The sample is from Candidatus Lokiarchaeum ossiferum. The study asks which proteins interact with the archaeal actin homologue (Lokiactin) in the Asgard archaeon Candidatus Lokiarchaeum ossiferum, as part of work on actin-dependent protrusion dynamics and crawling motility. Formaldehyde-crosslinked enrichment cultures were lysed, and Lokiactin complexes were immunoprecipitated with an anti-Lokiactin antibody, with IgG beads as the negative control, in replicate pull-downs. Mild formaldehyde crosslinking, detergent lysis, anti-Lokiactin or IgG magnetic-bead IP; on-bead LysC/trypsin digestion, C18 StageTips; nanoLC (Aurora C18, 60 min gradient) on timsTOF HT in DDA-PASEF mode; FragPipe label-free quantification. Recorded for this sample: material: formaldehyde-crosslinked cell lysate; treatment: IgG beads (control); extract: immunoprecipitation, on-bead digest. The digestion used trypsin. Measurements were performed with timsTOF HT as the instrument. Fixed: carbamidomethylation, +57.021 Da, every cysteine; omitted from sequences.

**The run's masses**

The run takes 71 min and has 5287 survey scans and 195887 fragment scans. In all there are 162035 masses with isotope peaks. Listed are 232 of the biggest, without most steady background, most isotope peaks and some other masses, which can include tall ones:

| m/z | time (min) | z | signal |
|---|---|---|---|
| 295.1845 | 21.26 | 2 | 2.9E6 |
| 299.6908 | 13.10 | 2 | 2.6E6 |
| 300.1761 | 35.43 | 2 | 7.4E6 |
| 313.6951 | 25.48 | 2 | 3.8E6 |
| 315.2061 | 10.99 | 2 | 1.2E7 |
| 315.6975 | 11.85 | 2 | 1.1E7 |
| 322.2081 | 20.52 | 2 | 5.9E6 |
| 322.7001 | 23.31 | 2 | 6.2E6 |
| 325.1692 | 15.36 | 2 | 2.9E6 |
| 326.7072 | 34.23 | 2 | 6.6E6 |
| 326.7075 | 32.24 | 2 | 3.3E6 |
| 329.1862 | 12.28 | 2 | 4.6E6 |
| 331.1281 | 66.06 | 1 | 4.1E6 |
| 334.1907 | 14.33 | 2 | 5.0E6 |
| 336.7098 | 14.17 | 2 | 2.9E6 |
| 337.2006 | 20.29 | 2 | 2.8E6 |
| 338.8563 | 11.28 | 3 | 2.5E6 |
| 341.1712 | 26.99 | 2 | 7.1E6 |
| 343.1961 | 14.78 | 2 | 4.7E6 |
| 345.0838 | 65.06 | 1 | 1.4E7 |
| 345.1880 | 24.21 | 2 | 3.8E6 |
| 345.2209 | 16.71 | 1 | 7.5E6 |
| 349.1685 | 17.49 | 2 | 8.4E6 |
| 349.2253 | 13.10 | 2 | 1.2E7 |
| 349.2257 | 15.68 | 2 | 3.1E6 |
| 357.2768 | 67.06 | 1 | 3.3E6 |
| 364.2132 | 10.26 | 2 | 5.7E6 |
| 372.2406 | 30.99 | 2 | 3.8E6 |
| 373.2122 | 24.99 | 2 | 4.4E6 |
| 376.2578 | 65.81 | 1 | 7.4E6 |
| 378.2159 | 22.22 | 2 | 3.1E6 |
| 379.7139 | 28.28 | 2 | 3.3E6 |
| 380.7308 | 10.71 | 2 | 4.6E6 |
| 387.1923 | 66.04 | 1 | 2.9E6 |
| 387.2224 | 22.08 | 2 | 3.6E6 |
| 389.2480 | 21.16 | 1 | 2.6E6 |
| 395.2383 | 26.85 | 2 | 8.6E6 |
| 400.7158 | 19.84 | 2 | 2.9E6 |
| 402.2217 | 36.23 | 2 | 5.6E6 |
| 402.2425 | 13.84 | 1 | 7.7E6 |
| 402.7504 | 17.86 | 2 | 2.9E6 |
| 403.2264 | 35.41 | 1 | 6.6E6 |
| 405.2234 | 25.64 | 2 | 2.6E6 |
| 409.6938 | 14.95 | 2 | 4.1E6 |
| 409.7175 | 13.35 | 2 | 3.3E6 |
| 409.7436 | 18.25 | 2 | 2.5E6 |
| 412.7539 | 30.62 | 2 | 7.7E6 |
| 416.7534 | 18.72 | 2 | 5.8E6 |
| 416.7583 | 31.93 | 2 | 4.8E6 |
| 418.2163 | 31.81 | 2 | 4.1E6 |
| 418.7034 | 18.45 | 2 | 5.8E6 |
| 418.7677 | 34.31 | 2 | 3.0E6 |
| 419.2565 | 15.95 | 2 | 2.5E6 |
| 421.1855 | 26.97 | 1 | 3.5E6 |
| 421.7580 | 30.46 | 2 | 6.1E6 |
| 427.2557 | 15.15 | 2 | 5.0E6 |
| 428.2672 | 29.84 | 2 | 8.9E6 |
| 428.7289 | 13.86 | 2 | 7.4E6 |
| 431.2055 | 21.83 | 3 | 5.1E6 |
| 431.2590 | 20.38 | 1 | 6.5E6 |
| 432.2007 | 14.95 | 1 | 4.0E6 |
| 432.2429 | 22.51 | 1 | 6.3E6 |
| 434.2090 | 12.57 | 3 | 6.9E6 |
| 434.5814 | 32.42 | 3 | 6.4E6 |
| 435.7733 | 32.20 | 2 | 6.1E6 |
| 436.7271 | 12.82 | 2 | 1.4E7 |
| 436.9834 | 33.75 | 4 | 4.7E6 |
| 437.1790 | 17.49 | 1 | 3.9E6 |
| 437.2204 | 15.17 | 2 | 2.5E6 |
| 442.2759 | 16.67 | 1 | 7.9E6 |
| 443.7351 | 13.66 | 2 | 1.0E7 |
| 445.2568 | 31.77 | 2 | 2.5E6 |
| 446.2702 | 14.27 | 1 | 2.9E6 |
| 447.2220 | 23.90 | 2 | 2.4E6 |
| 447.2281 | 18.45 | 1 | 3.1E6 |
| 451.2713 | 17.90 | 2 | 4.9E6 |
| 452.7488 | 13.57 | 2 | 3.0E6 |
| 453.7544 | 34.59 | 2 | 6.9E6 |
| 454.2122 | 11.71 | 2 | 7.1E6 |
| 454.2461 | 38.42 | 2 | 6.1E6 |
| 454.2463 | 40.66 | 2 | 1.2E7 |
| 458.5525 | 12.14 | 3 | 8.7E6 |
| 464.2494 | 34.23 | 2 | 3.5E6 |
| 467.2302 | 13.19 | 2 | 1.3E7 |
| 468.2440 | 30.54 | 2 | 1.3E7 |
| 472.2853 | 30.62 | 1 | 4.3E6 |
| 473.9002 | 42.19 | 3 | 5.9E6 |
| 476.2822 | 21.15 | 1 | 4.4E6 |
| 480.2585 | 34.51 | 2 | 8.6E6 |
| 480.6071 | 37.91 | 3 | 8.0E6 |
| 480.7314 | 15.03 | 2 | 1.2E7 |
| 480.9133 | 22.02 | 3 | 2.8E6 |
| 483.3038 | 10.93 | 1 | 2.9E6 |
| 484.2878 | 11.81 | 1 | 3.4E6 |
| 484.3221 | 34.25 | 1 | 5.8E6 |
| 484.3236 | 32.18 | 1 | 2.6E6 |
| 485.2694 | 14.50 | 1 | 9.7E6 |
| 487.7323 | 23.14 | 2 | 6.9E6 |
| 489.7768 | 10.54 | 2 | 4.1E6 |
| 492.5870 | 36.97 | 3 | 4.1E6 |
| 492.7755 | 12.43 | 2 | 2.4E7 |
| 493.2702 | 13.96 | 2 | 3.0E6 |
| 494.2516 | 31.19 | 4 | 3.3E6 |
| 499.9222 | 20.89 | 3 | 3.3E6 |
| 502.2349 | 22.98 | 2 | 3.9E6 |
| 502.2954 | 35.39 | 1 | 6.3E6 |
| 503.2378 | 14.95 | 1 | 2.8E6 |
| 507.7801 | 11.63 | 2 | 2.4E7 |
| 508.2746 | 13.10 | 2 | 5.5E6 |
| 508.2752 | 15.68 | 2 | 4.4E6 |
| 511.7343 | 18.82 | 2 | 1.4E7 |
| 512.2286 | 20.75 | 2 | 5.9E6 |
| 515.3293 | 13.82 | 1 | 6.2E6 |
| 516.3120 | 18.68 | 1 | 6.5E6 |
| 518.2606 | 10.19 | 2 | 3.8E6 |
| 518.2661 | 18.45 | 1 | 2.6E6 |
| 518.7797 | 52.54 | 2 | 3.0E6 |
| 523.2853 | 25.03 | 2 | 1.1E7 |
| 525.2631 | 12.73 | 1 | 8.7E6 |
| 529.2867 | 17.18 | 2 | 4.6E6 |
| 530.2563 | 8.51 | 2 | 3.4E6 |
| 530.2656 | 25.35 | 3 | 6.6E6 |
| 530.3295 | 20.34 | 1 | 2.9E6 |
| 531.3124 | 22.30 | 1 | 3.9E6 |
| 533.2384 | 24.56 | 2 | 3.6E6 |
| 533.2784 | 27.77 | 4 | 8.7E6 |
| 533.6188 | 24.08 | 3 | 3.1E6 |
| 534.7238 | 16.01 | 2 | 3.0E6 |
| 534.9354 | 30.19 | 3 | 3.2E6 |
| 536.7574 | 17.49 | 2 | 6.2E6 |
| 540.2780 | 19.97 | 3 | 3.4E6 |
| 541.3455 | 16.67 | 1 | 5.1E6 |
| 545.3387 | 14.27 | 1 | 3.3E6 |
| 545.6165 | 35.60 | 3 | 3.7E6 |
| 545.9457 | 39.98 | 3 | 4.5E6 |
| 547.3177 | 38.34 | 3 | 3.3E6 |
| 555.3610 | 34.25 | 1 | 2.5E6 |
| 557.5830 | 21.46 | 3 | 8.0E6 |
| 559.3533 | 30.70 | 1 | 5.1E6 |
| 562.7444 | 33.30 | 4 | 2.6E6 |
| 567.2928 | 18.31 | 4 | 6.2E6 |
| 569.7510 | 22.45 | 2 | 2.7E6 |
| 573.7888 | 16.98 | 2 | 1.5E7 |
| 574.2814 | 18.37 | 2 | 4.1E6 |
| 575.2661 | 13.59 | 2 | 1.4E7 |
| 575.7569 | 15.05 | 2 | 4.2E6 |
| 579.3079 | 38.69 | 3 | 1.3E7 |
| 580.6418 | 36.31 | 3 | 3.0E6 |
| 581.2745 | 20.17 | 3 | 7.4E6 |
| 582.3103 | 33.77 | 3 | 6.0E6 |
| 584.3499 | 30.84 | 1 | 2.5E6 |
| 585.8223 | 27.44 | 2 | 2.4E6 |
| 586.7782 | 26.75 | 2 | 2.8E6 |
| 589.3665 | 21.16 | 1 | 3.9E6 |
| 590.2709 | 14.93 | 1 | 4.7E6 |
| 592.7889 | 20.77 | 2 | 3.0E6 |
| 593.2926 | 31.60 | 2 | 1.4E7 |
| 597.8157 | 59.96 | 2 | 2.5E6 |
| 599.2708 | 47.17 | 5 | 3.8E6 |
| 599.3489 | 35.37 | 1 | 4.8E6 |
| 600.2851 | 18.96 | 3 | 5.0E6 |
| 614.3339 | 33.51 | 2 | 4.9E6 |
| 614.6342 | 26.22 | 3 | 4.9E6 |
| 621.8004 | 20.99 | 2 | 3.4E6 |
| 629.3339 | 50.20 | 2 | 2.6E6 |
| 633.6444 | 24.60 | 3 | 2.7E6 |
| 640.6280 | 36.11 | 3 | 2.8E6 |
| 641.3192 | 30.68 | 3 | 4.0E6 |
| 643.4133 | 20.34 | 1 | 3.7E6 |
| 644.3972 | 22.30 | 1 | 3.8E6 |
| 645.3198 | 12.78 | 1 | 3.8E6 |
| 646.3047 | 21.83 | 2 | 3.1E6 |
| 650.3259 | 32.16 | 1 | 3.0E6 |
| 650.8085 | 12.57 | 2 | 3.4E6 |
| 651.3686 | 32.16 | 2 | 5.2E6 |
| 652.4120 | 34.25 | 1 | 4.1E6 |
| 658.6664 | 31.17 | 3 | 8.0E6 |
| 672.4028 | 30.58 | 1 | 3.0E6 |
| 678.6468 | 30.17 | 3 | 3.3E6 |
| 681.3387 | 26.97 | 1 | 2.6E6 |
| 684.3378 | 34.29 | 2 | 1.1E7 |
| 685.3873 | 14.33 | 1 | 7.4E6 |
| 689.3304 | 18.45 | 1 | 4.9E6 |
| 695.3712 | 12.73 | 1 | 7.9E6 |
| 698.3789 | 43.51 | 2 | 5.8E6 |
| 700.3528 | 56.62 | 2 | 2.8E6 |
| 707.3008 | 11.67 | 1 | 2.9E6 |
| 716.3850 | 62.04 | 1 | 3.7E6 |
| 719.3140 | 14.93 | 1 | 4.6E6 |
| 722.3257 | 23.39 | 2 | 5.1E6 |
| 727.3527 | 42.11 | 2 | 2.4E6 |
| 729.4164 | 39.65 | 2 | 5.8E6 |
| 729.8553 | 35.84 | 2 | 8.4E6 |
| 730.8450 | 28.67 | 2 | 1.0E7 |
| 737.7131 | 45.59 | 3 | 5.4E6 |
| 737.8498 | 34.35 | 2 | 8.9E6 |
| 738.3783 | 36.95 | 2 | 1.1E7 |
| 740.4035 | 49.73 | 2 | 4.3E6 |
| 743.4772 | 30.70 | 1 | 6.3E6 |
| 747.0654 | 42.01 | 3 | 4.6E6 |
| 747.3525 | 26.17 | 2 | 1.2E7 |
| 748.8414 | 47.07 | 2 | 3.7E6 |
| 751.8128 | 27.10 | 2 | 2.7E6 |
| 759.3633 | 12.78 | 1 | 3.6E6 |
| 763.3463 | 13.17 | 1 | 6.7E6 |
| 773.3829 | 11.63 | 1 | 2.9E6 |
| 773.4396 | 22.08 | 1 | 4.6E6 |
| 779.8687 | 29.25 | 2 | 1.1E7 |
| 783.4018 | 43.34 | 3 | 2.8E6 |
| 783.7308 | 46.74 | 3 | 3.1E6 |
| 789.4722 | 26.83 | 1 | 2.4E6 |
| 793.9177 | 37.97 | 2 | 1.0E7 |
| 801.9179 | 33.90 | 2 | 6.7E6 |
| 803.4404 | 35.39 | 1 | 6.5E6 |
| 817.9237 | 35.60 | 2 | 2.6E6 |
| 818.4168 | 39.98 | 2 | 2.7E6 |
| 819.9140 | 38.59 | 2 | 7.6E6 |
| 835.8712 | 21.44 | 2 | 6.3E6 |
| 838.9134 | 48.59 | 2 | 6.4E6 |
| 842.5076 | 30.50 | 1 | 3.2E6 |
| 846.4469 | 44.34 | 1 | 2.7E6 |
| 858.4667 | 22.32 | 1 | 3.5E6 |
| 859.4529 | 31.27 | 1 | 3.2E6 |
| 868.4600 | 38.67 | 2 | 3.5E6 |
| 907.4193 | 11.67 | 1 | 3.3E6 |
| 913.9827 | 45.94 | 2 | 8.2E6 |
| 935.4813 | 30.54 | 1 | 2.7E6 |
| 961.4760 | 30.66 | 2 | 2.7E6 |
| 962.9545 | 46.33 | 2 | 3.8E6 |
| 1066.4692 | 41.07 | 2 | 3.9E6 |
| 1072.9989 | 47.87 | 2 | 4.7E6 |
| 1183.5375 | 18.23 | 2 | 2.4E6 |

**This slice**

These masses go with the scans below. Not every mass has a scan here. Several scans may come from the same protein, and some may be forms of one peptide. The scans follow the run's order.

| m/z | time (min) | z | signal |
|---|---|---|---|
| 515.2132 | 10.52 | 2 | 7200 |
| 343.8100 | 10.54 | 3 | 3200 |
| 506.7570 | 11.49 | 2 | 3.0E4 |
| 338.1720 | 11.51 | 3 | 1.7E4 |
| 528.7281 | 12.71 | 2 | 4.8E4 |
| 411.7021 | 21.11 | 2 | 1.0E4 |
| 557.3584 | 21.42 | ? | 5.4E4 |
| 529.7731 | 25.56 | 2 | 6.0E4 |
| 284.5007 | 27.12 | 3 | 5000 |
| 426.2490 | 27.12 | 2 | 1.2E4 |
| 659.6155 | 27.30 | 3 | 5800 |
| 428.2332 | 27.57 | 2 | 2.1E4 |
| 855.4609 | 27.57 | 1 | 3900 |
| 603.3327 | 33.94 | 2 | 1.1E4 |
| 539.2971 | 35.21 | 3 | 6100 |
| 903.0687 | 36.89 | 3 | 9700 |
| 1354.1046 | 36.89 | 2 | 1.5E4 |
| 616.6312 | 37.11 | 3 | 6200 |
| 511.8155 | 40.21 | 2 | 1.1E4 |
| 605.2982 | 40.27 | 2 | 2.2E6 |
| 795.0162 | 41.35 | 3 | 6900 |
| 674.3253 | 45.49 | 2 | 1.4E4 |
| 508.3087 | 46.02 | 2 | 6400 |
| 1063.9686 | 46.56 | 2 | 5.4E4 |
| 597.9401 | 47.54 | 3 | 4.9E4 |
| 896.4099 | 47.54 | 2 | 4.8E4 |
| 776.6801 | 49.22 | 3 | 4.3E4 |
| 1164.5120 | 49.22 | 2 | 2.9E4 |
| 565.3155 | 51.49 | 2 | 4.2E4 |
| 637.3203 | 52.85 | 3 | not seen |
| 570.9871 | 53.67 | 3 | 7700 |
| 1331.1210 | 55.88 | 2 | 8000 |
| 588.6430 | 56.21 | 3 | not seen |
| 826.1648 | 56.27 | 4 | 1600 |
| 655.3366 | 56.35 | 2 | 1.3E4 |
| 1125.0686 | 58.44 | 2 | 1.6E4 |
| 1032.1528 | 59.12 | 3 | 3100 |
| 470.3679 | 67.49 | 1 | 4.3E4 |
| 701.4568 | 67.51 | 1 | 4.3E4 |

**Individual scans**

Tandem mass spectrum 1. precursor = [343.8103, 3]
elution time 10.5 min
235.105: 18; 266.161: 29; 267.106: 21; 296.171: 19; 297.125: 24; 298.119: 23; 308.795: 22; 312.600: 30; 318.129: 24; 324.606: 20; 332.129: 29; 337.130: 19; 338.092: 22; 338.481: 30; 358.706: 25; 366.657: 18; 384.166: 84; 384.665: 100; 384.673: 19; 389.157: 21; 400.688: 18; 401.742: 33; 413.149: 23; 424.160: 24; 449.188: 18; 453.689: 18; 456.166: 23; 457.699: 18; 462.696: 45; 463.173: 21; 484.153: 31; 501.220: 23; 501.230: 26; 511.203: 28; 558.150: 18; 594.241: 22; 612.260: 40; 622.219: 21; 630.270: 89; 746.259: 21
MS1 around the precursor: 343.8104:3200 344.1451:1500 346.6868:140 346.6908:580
Peak labels: y4+ (501.220), y5+ +E (630.270), y6++ +H (384.166), y7++ +F (457.699), b6+ (746.259), y2-H2O+ (266.161), y5-H2O+ (612.260), y7-NH3++ (449.188), b4-H2O+ (511.203), a2+ (235.105)
Matches: {"DFHEGCHK": 0.99}
Protein: CoB--CoM heterodisulfide reductase iron-sulfur subunit A (NEF87_002030, A0ABY6HQG4)

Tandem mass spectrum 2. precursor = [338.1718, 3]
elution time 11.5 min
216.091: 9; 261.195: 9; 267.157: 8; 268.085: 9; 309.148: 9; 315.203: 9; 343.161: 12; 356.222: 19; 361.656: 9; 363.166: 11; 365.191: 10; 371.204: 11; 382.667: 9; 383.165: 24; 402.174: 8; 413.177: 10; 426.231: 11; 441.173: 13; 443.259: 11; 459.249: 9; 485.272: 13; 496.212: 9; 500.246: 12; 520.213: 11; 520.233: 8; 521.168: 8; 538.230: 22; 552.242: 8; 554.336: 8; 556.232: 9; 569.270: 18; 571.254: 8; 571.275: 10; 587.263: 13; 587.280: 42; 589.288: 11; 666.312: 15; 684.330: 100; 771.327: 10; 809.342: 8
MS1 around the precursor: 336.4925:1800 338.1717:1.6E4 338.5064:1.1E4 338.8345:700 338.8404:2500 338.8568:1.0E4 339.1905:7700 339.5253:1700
Peak labels: y3+ +SHK (371.204), y4+ +E (500.246), y5+ +S (587.280), y6+ +P (684.330), b4+ (426.231), y5-H2O+ (569.270), internal-SESH (441.173)
Matches: {"ITNPSESHK": 0.95}
Protein: DUF11 domain-containing protein (NEF87_004105, A0ABY6HWE5)

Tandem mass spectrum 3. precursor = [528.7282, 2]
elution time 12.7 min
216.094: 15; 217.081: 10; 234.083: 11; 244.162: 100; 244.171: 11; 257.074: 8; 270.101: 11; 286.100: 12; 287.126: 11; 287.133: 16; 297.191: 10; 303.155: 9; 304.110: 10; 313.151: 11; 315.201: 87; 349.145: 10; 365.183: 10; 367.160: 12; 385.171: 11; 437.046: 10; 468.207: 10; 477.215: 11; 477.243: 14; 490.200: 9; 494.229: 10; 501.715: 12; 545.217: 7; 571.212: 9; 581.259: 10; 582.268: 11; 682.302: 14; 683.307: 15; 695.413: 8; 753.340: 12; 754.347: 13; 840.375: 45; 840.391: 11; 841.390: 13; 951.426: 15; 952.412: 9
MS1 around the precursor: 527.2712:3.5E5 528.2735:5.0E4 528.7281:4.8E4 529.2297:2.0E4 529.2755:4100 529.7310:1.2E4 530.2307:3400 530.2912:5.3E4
Peak labels: y3+ +SMK (365.183), y4+ +E (494.229), y5+ +S (581.259), y6+ +T (682.302), y7+ +A (753.340), y8+ +S (840.375), b2+ +SE (217.081), b3+ +S (304.110), b3-H2O+ (286.100), b6-H2O+ (545.217)
Matches: {"SESATSESMK": 0.99}
Protein: DUF11 domain-containing protein (NEF87_004105, A0ABY6HWE5)

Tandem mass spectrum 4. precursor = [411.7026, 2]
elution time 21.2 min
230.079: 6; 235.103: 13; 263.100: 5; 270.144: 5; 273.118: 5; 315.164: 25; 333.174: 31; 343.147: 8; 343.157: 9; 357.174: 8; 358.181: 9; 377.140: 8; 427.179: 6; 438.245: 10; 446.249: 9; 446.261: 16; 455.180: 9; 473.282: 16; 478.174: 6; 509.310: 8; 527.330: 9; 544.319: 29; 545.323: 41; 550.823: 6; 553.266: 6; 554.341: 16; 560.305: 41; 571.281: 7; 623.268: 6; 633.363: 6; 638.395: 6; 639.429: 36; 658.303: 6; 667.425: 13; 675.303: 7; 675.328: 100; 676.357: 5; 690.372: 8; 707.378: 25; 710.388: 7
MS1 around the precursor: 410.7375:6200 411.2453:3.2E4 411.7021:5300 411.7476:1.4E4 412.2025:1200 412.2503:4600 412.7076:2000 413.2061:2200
Peak labels: y3+ +EGK (333.174), y4+ +L (446.261), y5+ +N (560.305), y6+ +D (675.328), b2+ +FD (263.100), b3+ +N (377.140), y3-H2O+ (315.164), y6-NH3+ (658.303), a2+ (235.103), internal-DNL (343.157), internal-NLE (357.174)
Matches: {"FDNLEGK": 0.90}
Protein: DUF11 domain-containing protein (NEF87_004105, A0ABY6HWE5)

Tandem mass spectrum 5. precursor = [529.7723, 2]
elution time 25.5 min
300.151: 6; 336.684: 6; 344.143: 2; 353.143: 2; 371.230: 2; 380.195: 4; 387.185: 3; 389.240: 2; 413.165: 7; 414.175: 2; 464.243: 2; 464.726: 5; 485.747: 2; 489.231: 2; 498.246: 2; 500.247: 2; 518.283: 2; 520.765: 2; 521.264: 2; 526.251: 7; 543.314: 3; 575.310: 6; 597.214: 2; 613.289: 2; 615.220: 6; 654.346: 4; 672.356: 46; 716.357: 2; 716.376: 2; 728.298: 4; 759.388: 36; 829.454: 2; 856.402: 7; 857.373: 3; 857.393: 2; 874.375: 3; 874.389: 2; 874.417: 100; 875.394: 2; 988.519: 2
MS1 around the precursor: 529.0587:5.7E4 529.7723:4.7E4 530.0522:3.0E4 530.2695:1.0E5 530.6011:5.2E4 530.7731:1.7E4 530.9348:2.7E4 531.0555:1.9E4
Peak labels: y3+ +EIK (389.240), y4+ +E (518.283), y5+ +G (575.310), y6+ +P (672.356), y6++ (336.684), y7+ +S (759.388), y7++ (380.195), y8+ +D (874.417), b3+ +AID (300.151), b4+ +S (387.185), y3-H2O+ (371.230), y6-H2O+ (654.346), y8-H2O+ (856.402), y8-NH3+ (857.393), y9-NH3++ (485.747), parent-H2O++ (520.765), parent-NH3++ (521.264), internal-PGEE (413.165), internal-PGEEI (526.251)
Matches: {"AIDSPGEEIK": 0.99}
Protein: DUF11 domain-containing protein (NEF87_004105, A0ABY6HWE5)

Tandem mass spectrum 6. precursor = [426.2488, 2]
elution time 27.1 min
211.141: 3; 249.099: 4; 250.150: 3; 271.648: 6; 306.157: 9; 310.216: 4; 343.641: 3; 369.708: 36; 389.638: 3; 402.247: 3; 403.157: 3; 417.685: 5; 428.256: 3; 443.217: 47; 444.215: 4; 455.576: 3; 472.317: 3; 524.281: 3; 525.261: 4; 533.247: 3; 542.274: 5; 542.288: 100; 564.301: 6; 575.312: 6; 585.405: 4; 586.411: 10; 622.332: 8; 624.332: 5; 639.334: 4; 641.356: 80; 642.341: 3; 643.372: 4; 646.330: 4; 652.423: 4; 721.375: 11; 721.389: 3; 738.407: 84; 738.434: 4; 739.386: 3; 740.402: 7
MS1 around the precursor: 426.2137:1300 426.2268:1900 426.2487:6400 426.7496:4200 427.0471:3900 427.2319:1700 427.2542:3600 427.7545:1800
Peak labels: y2+ +MR (306.157), y3+ +H (443.217), y4+ +V (542.288), y4++ (271.648), y5+ +V (641.356), y6+ +P (738.407), y6++ (369.708), b2+ +IP (211.141), b3+ +V (310.216), y4-NH3+ (525.261), y5-NH3+ (624.332), y6-NH3+ (721.375)
Matches: {"IPVVHMR": 0.99}
Protein: DUF11 domain-containing protein (NEF87_004105, A0ABY6HWE5)

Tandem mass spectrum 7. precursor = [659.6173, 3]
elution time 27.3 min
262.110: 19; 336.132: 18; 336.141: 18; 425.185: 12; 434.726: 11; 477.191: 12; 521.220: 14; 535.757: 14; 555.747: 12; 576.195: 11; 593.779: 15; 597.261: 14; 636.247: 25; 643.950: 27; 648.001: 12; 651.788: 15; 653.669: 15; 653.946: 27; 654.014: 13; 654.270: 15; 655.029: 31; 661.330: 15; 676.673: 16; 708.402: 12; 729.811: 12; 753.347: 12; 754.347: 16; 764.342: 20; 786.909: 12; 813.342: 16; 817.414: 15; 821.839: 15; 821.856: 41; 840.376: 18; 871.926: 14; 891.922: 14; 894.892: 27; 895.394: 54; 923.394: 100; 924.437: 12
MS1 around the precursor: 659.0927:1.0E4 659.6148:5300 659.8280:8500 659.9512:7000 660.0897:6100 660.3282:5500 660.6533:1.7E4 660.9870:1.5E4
Peak labels: y7+ (753.347), y8+ +S (840.376), y14++ (764.342), y16++ +FN (894.892), y17++ +G (923.394), b3+ +MGF (336.141), b5+ +NA (521.220), b6+ +D (636.247), parent-NH3+++ (653.946), y16++ M+1 (895.394)
Matches: {"MGFNADERSESATSESMK": 0.90}
Protein: DUF11 domain-containing protein (NEF87_004105, A0ABY6HWE5)

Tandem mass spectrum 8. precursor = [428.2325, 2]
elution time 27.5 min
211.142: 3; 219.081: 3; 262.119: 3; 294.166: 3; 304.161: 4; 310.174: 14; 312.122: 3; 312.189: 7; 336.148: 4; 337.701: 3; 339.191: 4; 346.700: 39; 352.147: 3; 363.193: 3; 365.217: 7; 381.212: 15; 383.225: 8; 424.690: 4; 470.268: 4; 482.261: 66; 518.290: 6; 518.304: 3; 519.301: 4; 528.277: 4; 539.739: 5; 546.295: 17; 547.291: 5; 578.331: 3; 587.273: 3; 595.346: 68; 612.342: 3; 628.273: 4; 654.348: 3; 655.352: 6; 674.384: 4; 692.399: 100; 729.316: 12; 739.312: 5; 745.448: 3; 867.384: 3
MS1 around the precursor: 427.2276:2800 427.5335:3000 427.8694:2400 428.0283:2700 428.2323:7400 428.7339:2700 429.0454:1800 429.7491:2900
Peak labels: y2+ +YK (310.174), y3+ +A (381.212), y4+ +T (482.261), y5+ +I (595.346), y6+ +P (692.399), y6++ (346.700), b5+ (546.295), y6-H2O+ (674.384), y6-H2O++ (337.701), b5-H2O+ (528.277), internal-PI (211.142)
Matches: {"YPITAYK": 0.99}
Protein: DUF11 domain-containing protein (NEF87_004105, A0ABY6HWE5)

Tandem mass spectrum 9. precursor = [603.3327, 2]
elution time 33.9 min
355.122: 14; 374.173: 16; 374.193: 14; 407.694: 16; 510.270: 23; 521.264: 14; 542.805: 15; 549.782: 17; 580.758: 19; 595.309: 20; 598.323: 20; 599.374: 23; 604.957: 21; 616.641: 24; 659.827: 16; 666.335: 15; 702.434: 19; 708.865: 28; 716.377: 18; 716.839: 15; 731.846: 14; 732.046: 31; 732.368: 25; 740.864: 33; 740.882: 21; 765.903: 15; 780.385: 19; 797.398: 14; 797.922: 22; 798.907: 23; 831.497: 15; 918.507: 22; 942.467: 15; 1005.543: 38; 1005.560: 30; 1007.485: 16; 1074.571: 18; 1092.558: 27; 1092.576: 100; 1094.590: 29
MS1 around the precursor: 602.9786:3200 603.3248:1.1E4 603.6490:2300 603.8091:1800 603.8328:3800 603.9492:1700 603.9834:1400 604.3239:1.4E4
Peak labels: y6+ (702.434), y8+ +SE (918.507), y9+ +S (1005.543), y10+ +S (1092.576), b7+ (716.377), y10-H2O+ (1074.571)
Matches: {"ISSSEVLIETK": 0.99}
Protein: Acryloyl-coenzyme A reductase (NEF87_000328, A0ABY6HL51)

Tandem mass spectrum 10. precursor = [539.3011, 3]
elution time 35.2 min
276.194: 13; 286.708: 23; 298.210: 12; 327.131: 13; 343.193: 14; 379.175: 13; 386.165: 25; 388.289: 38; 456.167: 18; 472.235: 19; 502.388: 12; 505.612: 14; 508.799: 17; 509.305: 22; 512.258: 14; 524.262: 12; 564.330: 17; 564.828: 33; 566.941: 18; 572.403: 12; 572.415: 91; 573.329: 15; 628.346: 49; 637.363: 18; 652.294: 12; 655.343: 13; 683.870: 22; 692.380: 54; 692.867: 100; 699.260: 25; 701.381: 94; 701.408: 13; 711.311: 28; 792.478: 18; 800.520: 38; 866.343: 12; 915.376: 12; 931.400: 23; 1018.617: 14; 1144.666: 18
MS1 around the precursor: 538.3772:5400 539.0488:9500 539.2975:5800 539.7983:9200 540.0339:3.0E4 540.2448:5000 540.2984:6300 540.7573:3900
Peak labels: y3+ +LKK (388.289), y5+ +AI (572.415), y5++ (286.708), y7+ +DI (800.520), y9++ +SE (508.799), y10+ +Q (1144.666), y11++ +E (637.363), y12++ +Q (701.381), b3+ +TIQ (343.193), b4+ +E (472.235), b8+ (931.400), y10-NH3++ (564.330), y11-H2O++ (628.346), y12-H2O++ (692.380), y12-NH3++ (692.867), internal-IAI (298.210), internal-QEQ (386.165), y9++ M+1 (509.305)
Matches: {"TIQEQSEDIAILKK": 0.99}
Protein: Myo-inositol 2-dehydrogenase (NEF87_004343, A0ABY6HX08)

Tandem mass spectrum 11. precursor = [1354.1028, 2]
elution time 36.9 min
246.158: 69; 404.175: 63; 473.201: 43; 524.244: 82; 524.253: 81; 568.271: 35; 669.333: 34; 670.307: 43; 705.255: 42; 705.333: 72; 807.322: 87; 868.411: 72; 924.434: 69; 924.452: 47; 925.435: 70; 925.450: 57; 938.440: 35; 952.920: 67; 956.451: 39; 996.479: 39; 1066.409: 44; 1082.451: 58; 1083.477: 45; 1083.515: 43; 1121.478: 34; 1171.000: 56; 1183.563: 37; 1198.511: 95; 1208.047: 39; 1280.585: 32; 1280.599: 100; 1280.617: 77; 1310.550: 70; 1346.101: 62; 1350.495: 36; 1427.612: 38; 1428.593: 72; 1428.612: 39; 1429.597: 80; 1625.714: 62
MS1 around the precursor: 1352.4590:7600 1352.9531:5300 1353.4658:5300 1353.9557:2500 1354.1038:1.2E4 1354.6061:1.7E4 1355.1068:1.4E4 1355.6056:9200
Peak labels: y2+ +AR (246.158), y4+ +YD (524.244), y8+ (924.434), y11+ +STA (1183.563), y12+ +P (1280.617), b4+ (404.175), b7+ +STI (705.333), b10+ +SYQ (1083.477), b11+ +D (1198.511), b13+ +ND (1427.612), b5-H2O+ (473.201), y8+ M+1 (925.435), b13+ M+1 (1428.612)
Matches: {"SSQTSTISYQDNDPSTAGIETYDAR": 0.90}
Protein: DUF11 domain-containing protein (NEF87_004105, A0ABY6HWE5)

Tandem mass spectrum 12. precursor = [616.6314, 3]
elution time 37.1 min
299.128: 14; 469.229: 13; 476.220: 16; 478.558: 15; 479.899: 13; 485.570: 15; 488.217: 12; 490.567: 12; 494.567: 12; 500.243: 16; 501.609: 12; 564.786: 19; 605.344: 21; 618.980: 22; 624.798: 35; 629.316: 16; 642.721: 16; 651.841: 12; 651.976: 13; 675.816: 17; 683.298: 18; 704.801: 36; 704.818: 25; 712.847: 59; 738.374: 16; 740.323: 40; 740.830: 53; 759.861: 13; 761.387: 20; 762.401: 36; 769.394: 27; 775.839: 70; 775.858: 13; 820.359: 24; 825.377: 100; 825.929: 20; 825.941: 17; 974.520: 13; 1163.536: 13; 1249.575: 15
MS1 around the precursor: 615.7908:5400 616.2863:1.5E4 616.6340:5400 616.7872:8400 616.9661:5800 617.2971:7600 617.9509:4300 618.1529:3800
Peak labels: y5+ (683.298), y6+ +H (820.359), y10++ (624.798), y11++ +C (704.801), y12++ +A (740.323), y13++ +A (775.839), y14++ +V (825.377), y12++ M+1 (740.830)
Matches: {"VVVAACSPLMHEDTYR": 0.90}
Protein: CoB--CoM heterodisulfide reductase iron-sulfur subunit A (NEF87_002030, A0ABY6HQG4)

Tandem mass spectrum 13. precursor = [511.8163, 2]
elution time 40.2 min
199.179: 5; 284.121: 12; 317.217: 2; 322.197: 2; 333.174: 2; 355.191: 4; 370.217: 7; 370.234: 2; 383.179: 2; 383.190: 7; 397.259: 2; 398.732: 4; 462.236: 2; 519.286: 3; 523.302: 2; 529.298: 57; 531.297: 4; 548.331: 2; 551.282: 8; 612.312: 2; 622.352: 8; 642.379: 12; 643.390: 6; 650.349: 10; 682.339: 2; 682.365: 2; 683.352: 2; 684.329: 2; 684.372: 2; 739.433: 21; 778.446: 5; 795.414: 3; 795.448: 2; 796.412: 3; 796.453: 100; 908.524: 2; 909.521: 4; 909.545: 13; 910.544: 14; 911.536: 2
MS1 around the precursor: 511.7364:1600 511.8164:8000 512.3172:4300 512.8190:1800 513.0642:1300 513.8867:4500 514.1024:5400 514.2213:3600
Peak labels: y3+ +AVK (317.217), y5+ +PD (529.298), y6+ +L (642.379), y7+ +P (739.433), y7++ (370.217), y8+ +G (796.453), y8++ (398.732), y9+ +I (909.545), y8-H2O+ (778.446), a2+ (199.179), internal-PDA (284.121), internal-PDAV (383.190), y9+ M+1 (910.544)
Matches: {"IIGPLPDAVK": 0.99}
Protein: SCP2 domain-containing protein (NEF87_003517, A0ABY6HWK6)

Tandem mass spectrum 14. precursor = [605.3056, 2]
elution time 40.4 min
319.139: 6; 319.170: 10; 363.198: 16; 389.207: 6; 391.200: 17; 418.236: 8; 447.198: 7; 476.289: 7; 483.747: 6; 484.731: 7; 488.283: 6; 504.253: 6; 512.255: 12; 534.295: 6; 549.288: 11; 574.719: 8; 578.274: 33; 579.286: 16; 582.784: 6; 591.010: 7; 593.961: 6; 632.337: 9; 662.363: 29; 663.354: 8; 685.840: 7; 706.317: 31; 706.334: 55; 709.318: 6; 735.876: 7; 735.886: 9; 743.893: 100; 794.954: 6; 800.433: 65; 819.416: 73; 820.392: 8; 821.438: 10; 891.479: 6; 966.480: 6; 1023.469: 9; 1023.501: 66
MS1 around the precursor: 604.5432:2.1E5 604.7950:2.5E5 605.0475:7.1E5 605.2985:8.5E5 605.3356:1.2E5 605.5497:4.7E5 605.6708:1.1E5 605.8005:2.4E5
Peak labels: y3+ +GSR (319.170), y4+ +V (418.236), y5+ +C (578.274), y6+ +Q (706.334), y7+ +L (819.416), y8+ +F (966.480), y8++ (483.747), y9+ +G (1023.501), y9++ (512.255), b4+ (391.200), b6+ +LQ (632.337)
Matches: {"SVGFLQCVGSR": 0.99}
Protein: CoB--CoM heterodisulfide reductase iron-sulfur subunit A (NEF87_002030, A0ABY6HQG4)

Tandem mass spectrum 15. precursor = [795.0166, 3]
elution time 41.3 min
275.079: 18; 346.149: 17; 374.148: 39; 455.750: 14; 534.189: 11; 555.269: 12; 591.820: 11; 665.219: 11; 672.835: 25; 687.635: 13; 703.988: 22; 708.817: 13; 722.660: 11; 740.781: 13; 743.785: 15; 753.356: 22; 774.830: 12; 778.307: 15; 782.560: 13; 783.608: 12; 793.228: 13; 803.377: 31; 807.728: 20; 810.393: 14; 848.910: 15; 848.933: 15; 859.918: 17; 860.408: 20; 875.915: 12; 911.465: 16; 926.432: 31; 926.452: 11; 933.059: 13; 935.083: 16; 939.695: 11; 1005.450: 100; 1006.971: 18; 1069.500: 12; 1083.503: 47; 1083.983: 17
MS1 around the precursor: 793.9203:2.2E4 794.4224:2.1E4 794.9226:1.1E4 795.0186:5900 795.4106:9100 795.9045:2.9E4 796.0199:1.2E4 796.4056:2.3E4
Peak labels: y12++ (672.835), y14++ +TC (803.377), y15++ +I (859.918), y17++ +CM (1005.450), y19++ +GV (1083.503), b3+ +GCG (275.079), b4+ +V (374.148), b5+ +C (534.189), b6+ +M (665.219), b7+ +I (778.307)
Matches: {"GCGVCMITCPSSAIDQNHFTK": 0.90}
Protein: CoB--CoM heterodisulfide reductase iron-sulfur subunit A (NEF87_002030, A0ABY6HQG4)

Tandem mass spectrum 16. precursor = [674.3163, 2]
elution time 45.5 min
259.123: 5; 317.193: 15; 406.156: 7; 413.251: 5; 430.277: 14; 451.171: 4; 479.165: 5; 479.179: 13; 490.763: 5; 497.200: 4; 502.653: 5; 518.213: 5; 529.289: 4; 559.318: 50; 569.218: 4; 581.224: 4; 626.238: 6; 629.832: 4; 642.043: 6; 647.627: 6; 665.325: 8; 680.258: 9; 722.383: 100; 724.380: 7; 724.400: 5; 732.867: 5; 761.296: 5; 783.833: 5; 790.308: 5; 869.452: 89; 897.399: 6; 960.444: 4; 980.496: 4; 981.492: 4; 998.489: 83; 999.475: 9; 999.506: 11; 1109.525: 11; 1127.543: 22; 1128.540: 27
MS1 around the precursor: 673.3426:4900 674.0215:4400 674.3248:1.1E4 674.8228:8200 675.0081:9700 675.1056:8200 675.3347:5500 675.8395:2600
Peak labels: y3+ +AAR (317.193), y4+ +I (430.277), y5+ +E (559.318), y6+ +Y (722.383), y7+ +F (869.452), y8+ +E (998.489), y9+ +E (1127.543), b4+ (479.179), b5+ +F (626.238), y4-NH3+ (413.251), y8-H2O+ (980.496), y9-H2O+ (1109.525), y8-H2O+ M+1 (981.492), y9+ M+1 (1128.540)
Matches: {"GYEEFYEIAAR": 0.99}
Protein: CoB--CoM heterodisulfide reductase iron-sulfur subunit A (NEF87_002030, A0ABY6HQG4)

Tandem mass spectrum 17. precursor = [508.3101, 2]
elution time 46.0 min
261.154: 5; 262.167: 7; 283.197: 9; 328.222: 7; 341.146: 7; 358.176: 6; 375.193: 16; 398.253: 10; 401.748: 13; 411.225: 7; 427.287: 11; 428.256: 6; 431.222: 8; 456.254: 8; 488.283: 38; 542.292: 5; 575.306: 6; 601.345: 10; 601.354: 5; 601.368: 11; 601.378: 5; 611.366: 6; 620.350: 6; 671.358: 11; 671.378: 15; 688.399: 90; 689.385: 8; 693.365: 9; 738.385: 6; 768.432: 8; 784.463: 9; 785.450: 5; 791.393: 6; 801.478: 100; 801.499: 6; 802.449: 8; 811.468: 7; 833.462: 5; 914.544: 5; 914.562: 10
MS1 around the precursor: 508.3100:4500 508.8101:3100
Peak labels: y2+ +NK (261.154), y4+ +NL (488.283), y5+ +I (601.368), y6+ +S (688.399), y7+ +I (801.478), y8+ +I (914.562), b3+ +TII (328.222), y6-NH3+ (671.378), y7-NH3+ (784.463), internal-IISI (427.287)
Matches: {"TIISINLNK": 0.98}
Protein: Polysaccharide biosynthesis protein (NEF87_004264, A0ABY6HWS5)

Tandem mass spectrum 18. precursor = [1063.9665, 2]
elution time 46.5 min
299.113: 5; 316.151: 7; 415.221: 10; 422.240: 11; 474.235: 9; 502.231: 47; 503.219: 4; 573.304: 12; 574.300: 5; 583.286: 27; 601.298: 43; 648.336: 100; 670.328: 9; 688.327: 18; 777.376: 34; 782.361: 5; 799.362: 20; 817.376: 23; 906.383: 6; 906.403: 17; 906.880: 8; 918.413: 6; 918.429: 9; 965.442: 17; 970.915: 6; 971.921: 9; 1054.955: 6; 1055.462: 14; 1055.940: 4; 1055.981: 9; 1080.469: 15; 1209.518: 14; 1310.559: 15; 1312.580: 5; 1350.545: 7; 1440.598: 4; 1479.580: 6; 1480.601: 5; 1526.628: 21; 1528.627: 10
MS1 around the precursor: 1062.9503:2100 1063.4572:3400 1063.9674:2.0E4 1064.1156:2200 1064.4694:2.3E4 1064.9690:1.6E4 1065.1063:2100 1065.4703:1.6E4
Peak labels: y3+ +FQK (422.240), y5+ +PE (648.336), y6+ +E (777.376), y8+ +GM (965.442), y9+ +D (1080.469), y10+ +E (1209.518), y11+ +T (1310.559), y13+ +SE (1526.628), y15++ +WV (906.403), y16++ +E (970.915), b3+ +SVE (316.151), b4+ +W (502.231), b5+ +V (601.298), b6+ +S (688.327), b7+ +E (817.376), b8+ +T (918.413), b12+ (1350.545), b13+ +E (1479.580), b5-H2O+ (583.286), b6-H2O+ (670.328), b7-H2O+ (799.362), a4+ (474.235), a5+ (573.304), parent-H2O++ (1054.955), parent-NH3++ (1055.462)
Matches: {"SVEWVSETEDGMEPEFQK": 0.99}
Protein: DUF11 domain-containing protein (NEF87_004105, A0ABY6HWE5)

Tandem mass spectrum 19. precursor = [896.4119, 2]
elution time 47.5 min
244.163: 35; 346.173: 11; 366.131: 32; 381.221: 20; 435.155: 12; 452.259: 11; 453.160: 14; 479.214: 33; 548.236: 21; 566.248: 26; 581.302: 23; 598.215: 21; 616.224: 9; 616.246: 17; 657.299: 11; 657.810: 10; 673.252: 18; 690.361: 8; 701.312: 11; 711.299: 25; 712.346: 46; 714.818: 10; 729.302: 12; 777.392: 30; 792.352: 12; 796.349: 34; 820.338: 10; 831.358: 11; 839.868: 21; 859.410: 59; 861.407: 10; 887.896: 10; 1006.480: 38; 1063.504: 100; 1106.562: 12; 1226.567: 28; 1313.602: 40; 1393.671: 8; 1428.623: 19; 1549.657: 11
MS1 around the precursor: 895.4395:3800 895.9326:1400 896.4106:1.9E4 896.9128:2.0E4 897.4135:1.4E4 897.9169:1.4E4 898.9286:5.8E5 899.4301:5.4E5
Peak labels: y2+ +PK (244.163), y3+ +H (381.221), y4+ +A (452.259), y5+ +E (581.302), y6+ +M (712.346), y7+ +F (859.410), parent-NH3++ (887.896)
Matches: {"GVQLTDDGM(ox)FMEAHPK": 0.85, "something unlisted": 0.15}
Protein: CoB--CoM heterodisulfide reductase iron-sulfur subunit A (NEF87_002030, A0ABY6HQG4)

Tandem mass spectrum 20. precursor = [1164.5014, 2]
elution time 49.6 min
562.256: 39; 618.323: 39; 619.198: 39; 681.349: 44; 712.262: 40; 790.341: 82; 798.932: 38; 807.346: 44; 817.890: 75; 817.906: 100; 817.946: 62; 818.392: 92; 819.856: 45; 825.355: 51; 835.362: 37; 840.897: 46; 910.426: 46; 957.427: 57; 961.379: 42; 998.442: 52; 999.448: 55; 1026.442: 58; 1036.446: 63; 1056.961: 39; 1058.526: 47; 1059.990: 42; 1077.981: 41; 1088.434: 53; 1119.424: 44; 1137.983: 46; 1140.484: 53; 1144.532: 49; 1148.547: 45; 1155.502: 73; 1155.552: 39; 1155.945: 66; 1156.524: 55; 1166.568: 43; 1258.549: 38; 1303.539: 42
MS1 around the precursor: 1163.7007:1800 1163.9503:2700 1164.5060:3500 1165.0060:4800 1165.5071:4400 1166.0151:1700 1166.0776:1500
Peak labels: y6+ (681.349), y8+ +ND (910.426), y16++ (998.442), b8+ (825.355), b10+ +EW (1140.484), b11+ +Y (1303.539), b8-H2O+ (807.346), parent-H2O++ (1155.502)
Matches: {"SSGTESYLEWYDNDGNSLYK": 0.90}
Protein: VCBS repeat-containing protein (NEF87_004126, A0ABY6HWT4)

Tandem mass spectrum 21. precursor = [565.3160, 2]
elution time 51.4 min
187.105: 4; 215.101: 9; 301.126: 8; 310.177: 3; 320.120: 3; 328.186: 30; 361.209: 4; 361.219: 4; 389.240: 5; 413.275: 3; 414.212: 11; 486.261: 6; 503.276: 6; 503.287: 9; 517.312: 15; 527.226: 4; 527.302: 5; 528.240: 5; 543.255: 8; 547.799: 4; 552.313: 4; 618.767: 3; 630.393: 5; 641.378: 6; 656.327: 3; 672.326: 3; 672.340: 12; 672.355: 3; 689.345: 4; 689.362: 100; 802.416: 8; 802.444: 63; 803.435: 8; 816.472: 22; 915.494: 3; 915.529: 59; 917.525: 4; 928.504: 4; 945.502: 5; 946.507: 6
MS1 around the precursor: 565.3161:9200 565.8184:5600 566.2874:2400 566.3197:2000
Peak labels: y3+ +IEK (389.240), y4+ +N (503.287), y5+ +W (689.362), y6+ +I (802.444), y7+ +L (915.529), b2+ +DV (215.101), b3+ +L (328.186), y4-NH3+ (486.261), y5-NH3+ (672.340), b3-H2O+ (310.177), a2+ (187.105), internal-IWN (414.212), internal-WNIE (543.255)
Matches: {"DVLIWNIEK": 0.99}
Protein: DUF11 domain-containing protein (NEF87_004105, A0ABY6HWE5)

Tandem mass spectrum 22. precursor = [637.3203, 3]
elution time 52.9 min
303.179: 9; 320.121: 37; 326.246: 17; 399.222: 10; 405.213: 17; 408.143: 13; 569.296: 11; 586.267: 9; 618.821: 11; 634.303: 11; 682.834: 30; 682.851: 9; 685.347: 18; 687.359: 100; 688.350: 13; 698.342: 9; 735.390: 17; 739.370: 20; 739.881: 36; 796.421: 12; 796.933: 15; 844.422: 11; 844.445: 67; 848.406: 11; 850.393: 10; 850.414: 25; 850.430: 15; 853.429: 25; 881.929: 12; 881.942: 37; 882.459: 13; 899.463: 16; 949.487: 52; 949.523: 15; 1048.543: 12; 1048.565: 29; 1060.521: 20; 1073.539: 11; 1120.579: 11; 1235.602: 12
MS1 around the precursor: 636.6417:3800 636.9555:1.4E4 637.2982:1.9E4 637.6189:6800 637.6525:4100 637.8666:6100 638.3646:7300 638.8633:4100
Peak labels: y7+ (844.445), y9+ +YL (1120.579), y10+ +D (1235.602), y11++ +E (682.834), y12++ +I (739.370), y14++ +DL (853.429), y15++ +G (881.942), b3+ +FGD (320.121), y14-H2O++ (844.422), internal-GDLI (399.222)
Matches: {"FGDLIEDYLPKDDIEK": 0.99}
Protein: DUF11 domain-containing protein (NEF87_004105, A0ABY6HWE5)

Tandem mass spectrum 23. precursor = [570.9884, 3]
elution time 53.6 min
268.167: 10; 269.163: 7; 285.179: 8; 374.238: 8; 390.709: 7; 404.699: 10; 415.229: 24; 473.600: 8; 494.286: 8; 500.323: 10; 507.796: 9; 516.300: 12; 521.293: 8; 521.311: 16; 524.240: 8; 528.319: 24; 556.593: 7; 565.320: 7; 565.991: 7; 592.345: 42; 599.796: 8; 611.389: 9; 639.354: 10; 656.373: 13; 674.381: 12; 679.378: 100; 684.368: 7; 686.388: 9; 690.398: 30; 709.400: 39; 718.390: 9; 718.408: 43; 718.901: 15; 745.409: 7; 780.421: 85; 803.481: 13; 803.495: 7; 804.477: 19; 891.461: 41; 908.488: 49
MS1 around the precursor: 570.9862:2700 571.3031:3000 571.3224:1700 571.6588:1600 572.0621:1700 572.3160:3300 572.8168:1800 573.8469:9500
Peak labels: y3+ +LNK (374.238), y4+ +F (521.311), y5+ +A (592.345), y6+ +S (679.378), y7+ +T (780.421), y7++ (390.709), y8+ +Q (908.488), y13++ (718.408), b6+ (690.398), b7+ +L (803.481), y8-NH3+ (891.461), y13-H2O++ (709.400), b9-H2O++ (507.796), parent-NH3+++ (565.320), internal-PGL (268.167), internal-PGLFL (528.319), internal-PGLFLQ (656.373)
Matches: {"FKPGLFLQTSAFLNK": 0.99}
Protein: Myo-inositol 2-dehydrogenase (NEF87_004343, A0ABY6HX08)

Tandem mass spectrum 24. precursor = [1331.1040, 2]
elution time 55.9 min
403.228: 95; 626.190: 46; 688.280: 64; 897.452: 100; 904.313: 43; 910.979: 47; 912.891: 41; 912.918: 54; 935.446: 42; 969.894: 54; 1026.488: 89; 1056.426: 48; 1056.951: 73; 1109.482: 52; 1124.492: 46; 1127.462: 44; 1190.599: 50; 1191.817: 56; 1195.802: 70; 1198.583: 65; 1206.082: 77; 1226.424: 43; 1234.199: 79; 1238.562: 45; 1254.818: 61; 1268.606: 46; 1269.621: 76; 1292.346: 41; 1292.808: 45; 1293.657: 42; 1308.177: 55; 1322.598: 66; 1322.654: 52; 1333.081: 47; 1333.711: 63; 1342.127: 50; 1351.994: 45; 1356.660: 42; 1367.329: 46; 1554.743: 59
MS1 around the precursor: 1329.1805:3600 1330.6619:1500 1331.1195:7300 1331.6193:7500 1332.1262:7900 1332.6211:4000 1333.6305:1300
Peak labels: y3+ +EVR (403.228), y7+ (897.452), y8+ +E (1026.488), y10+ +EI (1268.606), b8+ (688.280), parent-NH3++ (1322.598)
Matches: {"AAASSADNFMAAGEVEIEPYYAEVR": 0.60, "something unlisted": 0.40}
Protein: CoB--CoM heterodisulfide reductase iron-sulfur subunit A (NEF87_002030, A0ABY6HQG4), if the peptide is right

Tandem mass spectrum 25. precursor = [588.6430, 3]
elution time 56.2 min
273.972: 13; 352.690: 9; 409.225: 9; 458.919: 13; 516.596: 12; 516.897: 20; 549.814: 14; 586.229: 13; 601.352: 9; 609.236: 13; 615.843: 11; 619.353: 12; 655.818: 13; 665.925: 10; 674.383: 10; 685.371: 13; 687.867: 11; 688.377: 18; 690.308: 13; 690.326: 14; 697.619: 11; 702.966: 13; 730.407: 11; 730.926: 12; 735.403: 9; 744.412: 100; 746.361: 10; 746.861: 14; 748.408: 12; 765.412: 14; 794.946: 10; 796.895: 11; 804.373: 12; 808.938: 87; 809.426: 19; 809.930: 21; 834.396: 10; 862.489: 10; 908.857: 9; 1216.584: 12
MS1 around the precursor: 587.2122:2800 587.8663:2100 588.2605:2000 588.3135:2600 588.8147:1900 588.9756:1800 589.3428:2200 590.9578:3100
Peak labels: y6+ (804.373), b5+ (619.353), b6+ +E (748.408), b11++ (687.867), b12++ +L (744.412), b13++ +E (808.938), b5-H2O+ (601.352), b9-H2O++ (549.814), b12-H2O++ (735.403)
Matches: {"FRTLTELVREELEE": 0.90}
Protein: SCP2 domain-containing protein (NEF87_003517, A0ABY6HWK6)

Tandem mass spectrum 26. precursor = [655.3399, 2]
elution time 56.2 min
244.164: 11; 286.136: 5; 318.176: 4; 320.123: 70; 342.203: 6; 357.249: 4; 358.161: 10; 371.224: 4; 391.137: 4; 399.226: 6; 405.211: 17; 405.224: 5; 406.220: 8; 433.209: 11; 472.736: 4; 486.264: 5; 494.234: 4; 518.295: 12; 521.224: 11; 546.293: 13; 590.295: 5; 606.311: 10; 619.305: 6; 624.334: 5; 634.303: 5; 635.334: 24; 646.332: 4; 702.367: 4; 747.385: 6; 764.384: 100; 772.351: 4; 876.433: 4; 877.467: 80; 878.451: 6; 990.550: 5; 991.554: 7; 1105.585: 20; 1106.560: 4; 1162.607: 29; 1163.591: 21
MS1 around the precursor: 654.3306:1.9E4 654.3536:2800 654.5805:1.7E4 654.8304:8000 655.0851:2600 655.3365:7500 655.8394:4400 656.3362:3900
Compared with scan 22, this peptide measures about 600.27 Da lighter. The peaks in common include that scan's b3+. Moved by the same mass: scan 22's y7+ to 244.164 (y2+ here), y10+ to 635.334 (y5+ here).
Peak labels: y2+ +PK (244.164), y3+ +L (357.249), y5+ +DY (635.334), y5++ (318.176), y6+ +E (764.384), y7+ +I (877.467), y8+ +L (990.550), y9+ +D (1105.585), y10+ +G (1162.607), b3+ +FGD (320.123), b4+ +L (433.209), b5+ +I (546.293), b7-H2O+ (772.351), a4+ (405.211), a5+ (518.295), parent-H2O++ (646.332), internal-DLI (342.203), internal-IED (358.161), internal-GDLI (399.226), internal-IEDY (521.224), y8+ M+1 (991.554)
Matches: {"FGDLIEDYLPK": 0.99}
Protein: DUF11 domain-containing protein (NEF87_004105, A0ABY6HWE5)

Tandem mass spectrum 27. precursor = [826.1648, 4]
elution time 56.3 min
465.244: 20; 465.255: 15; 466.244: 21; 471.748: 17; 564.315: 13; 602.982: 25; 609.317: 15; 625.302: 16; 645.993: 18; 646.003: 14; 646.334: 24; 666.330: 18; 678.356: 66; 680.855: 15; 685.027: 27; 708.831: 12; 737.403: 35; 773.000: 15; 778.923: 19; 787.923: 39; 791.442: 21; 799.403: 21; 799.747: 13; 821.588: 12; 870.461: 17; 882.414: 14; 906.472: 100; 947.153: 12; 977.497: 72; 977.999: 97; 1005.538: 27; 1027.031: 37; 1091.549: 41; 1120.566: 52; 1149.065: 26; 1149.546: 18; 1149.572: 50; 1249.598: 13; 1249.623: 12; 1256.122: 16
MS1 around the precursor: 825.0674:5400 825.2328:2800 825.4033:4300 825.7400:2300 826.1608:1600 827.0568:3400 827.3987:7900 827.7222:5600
Peak labels: y4+ (465.244), y5+ +V (564.315), y6+ +N (678.356), y7+ +L (791.442), y9+ +VD (1005.538), y10+ +D (1120.566), y11+ +E (1249.598), y11++ (625.302), b8+ (906.472), b12++ (680.855), b13++ +L (737.403), b14++ +T (787.923), b17++ +YSE (977.497), b18++ +V (1027.031), b18+++ (685.027), b19++ +E (1091.549), b20++ +D (1149.065), b21+++ +V (799.403), b22++ +D (1256.122), y12-NH3++ (666.330), b14-H2O++ (778.923), b17++ M+1 (977.999), b20++ M+1 (1149.572)
Matches: {"MVEVGRHPNINLLTYSEVEDVDLNVGNFK": 0.90}
Protein: CoB--CoM heterodisulfide reductase iron-sulfur subunit A (NEF87_002030, A0ABY6HQG4)

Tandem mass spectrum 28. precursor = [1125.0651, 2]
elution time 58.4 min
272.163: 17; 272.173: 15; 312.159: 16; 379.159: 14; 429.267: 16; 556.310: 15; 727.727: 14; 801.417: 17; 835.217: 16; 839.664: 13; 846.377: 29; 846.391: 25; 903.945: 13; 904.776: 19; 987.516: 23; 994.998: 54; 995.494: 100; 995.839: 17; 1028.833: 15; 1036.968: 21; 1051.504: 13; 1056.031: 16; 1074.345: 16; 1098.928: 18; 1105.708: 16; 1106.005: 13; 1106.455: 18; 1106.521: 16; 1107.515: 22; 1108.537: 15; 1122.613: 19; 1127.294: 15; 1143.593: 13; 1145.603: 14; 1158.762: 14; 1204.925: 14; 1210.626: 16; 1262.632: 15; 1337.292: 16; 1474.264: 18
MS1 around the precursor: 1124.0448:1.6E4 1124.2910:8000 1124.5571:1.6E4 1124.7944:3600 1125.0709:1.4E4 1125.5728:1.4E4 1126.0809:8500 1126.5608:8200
Peak labels: y2+ +PR (272.173), y8+ (846.391), y12+ (1262.632), y19++ (994.998), b9+ (987.516), internal-PVD (312.159), y19++ M+1 (995.494)
Matches: {"LFPVDSLSQGVFIGGTCQAPR": 0.90}
Protein: CoB--CoM heterodisulfide reductase iron-sulfur subunit A (NEF87_002030, A0ABY6HQG4)

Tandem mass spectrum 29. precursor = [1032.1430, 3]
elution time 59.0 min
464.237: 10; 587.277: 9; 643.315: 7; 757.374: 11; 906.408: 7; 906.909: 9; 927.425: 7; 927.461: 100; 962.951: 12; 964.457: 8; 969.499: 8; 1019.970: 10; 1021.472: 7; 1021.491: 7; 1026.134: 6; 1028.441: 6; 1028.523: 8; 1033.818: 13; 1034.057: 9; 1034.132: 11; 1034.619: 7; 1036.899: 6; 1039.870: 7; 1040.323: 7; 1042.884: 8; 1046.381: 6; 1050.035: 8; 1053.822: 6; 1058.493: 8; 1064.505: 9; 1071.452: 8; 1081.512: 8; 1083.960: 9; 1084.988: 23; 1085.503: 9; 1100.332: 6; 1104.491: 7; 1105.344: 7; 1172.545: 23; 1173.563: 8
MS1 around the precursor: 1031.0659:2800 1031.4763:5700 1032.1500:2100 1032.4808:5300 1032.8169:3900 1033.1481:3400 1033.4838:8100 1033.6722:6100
Peak labels: none
Matches: no peptide assigned

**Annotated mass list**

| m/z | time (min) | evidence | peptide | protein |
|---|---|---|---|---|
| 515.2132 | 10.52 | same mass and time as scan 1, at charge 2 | DFHEGCHK | CoB--CoM heterodisulfide reductase iron-sulfur subunit A (A0ABY6HQG4) |
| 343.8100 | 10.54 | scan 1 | DFHEGCHK | CoB--CoM heterodisulfide reductase iron-sulfur subunit A (A0ABY6HQG4) |
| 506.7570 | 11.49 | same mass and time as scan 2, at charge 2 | ITNPSESHK | DUF11 domain-containing protein (A0ABY6HWE5) |
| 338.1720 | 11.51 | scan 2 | ITNPSESHK | DUF11 domain-containing protein (A0ABY6HWE5) |
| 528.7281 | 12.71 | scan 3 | SESATSESMK | DUF11 domain-containing protein (A0ABY6HWE5) |
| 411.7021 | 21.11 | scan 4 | FDNLEGK | DUF11 domain-containing protein (A0ABY6HWE5) |
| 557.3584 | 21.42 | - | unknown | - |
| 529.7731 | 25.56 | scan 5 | AIDSPGEEIK | DUF11 domain-containing protein (A0ABY6HWE5) |
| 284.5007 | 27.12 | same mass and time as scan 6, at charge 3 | IPVVHMR | DUF11 domain-containing protein (A0ABY6HWE5) |
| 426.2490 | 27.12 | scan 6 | IPVVHMR | DUF11 domain-containing protein (A0ABY6HWE5) |
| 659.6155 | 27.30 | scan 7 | MGFNADERSESATSESMK | DUF11 domain-containing protein (A0ABY6HWE5) |
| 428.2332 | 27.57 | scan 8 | YPITAYK | DUF11 domain-containing protein (A0ABY6HWE5) |
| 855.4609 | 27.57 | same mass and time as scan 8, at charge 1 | YPITAYK | DUF11 domain-containing protein (A0ABY6HWE5) |
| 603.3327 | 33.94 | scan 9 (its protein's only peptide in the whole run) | ISSSEVLIETK | Acryloyl-coenzyme A reductase (A0ABY6HL51) (rests on one peptide) |
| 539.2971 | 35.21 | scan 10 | TIQEQSEDIAILKK | Myo-inositol 2-dehydrogenase (A0ABY6HX08) |
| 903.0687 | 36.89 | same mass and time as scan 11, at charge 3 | SSQTSTISYQDNDPSTAGIETYDAR | DUF11 domain-containing protein (A0ABY6HWE5) |
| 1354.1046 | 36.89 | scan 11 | SSQTSTISYQDNDPSTAGIETYDAR | DUF11 domain-containing protein (A0ABY6HWE5) |
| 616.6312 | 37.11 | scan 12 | VVVAACSPLMHEDTYR | CoB--CoM heterodisulfide reductase iron-sulfur subunit A (A0ABY6HQG4) |
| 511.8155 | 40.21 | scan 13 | IIGPLPDAVK | SCP2 domain-containing protein (A0ABY6HWK6) |
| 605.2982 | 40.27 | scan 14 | SVGFLQCVGSR | CoB--CoM heterodisulfide reductase iron-sulfur subunit A (A0ABY6HQG4) |
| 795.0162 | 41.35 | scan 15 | GCGVCMITCPSSAIDQNHFTK | CoB--CoM heterodisulfide reductase iron-sulfur subunit A (A0ABY6HQG4) |
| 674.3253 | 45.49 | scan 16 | GYEEFYEIAAR | CoB--CoM heterodisulfide reductase iron-sulfur subunit A (A0ABY6HQG4) |
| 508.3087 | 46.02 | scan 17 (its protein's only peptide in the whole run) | TIISINLNK | Polysaccharide biosynthesis protein (A0ABY6HWS5) (rests on one peptide) |
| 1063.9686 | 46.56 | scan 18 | SVEWVSETEDGMEPEFQK | DUF11 domain-containing protein (A0ABY6HWE5) |
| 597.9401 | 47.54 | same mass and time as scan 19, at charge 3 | GVQLTDDGM(ox)FMEAHPK | CoB--CoM heterodisulfide reductase iron-sulfur subunit A (A0ABY6HQG4) |
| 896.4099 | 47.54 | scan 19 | GVQLTDDGM(ox)FMEAHPK | CoB--CoM heterodisulfide reductase iron-sulfur subunit A (A0ABY6HQG4) |
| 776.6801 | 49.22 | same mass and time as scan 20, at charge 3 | SSGTESYLEWYDNDGNSLYK | VCBS repeat-containing protein (A0ABY6HWT4) |
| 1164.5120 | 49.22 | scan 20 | SSGTESYLEWYDNDGNSLYK | VCBS repeat-containing protein (A0ABY6HWT4) |
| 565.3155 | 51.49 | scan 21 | DVLIWNIEK | DUF11 domain-containing protein (A0ABY6HWE5) |
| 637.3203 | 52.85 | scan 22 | FGDLIEDYLPKDDIEK | DUF11 domain-containing protein (A0ABY6HWE5) |
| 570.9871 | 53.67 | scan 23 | FKPGLFLQTSAFLNK | Myo-inositol 2-dehydrogenase (A0ABY6HX08) |
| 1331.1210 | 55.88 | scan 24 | AAASSADNFMAAGEVEIEPYYAEVR (uncertain) | CoB--CoM heterodisulfide reductase iron-sulfur subunit A (A0ABY6HQG4), if the peptide is right |
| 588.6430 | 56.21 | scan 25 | FRTLTELVREELEE | SCP2 domain-containing protein (A0ABY6HWK6) |
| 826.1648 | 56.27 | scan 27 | MVEVGRHPNINLLTYSEVEDVDLNVGNFK | CoB--CoM heterodisulfide reductase iron-sulfur subunit A (A0ABY6HQG4) |
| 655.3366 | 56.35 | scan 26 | FGDLIEDYLPK | DUF11 domain-containing protein (A0ABY6HWE5) |
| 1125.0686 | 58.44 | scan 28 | LFPVDSLSQGVFIGGTCQAPR | CoB--CoM heterodisulfide reductase iron-sulfur subunit A (A0ABY6HQG4) |
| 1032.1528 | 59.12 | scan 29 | unknown | - |
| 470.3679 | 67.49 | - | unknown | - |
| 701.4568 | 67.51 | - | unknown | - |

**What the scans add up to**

- Scans 1, 12, 14, 15, 16, 19, 27 and 28: 8 peptides of CoB--CoM heterodisulfide reductase iron-sulfur subunit A (NEF87_002030, A0ABY6HQG4). These scans cover residues 69-84, 205-233, 382-400, 439-449, 511-547 and 619-639 of its 661 residues. Scan 24 may belong here too.
- Scans 2, 3, 4, 5, 6, 7, 8, 11, 18, 21, 22 and 26: 12 peptides of DUF11 domain-containing protein (NEF87_004105, A0ABY6HWE5). These scans cover residues 35-60, 89-106, 109-133, 185-193, 437-454, 617-623, 657-663 and 720-735 of its 764 residues.
- Scans 10 and 23: 2 peptides of Myo-inositol 2-dehydrogenase (NEF87_004343, A0ABY6HX08). These scans cover residues 279-293 and 300-313 of its 316 residues.
- Scans 13 and 25: 2 peptides of SCP2 domain-containing protein (NEF87_003517, A0ABY6HWK6). These scans cover residues 115-138 of its 138 residues.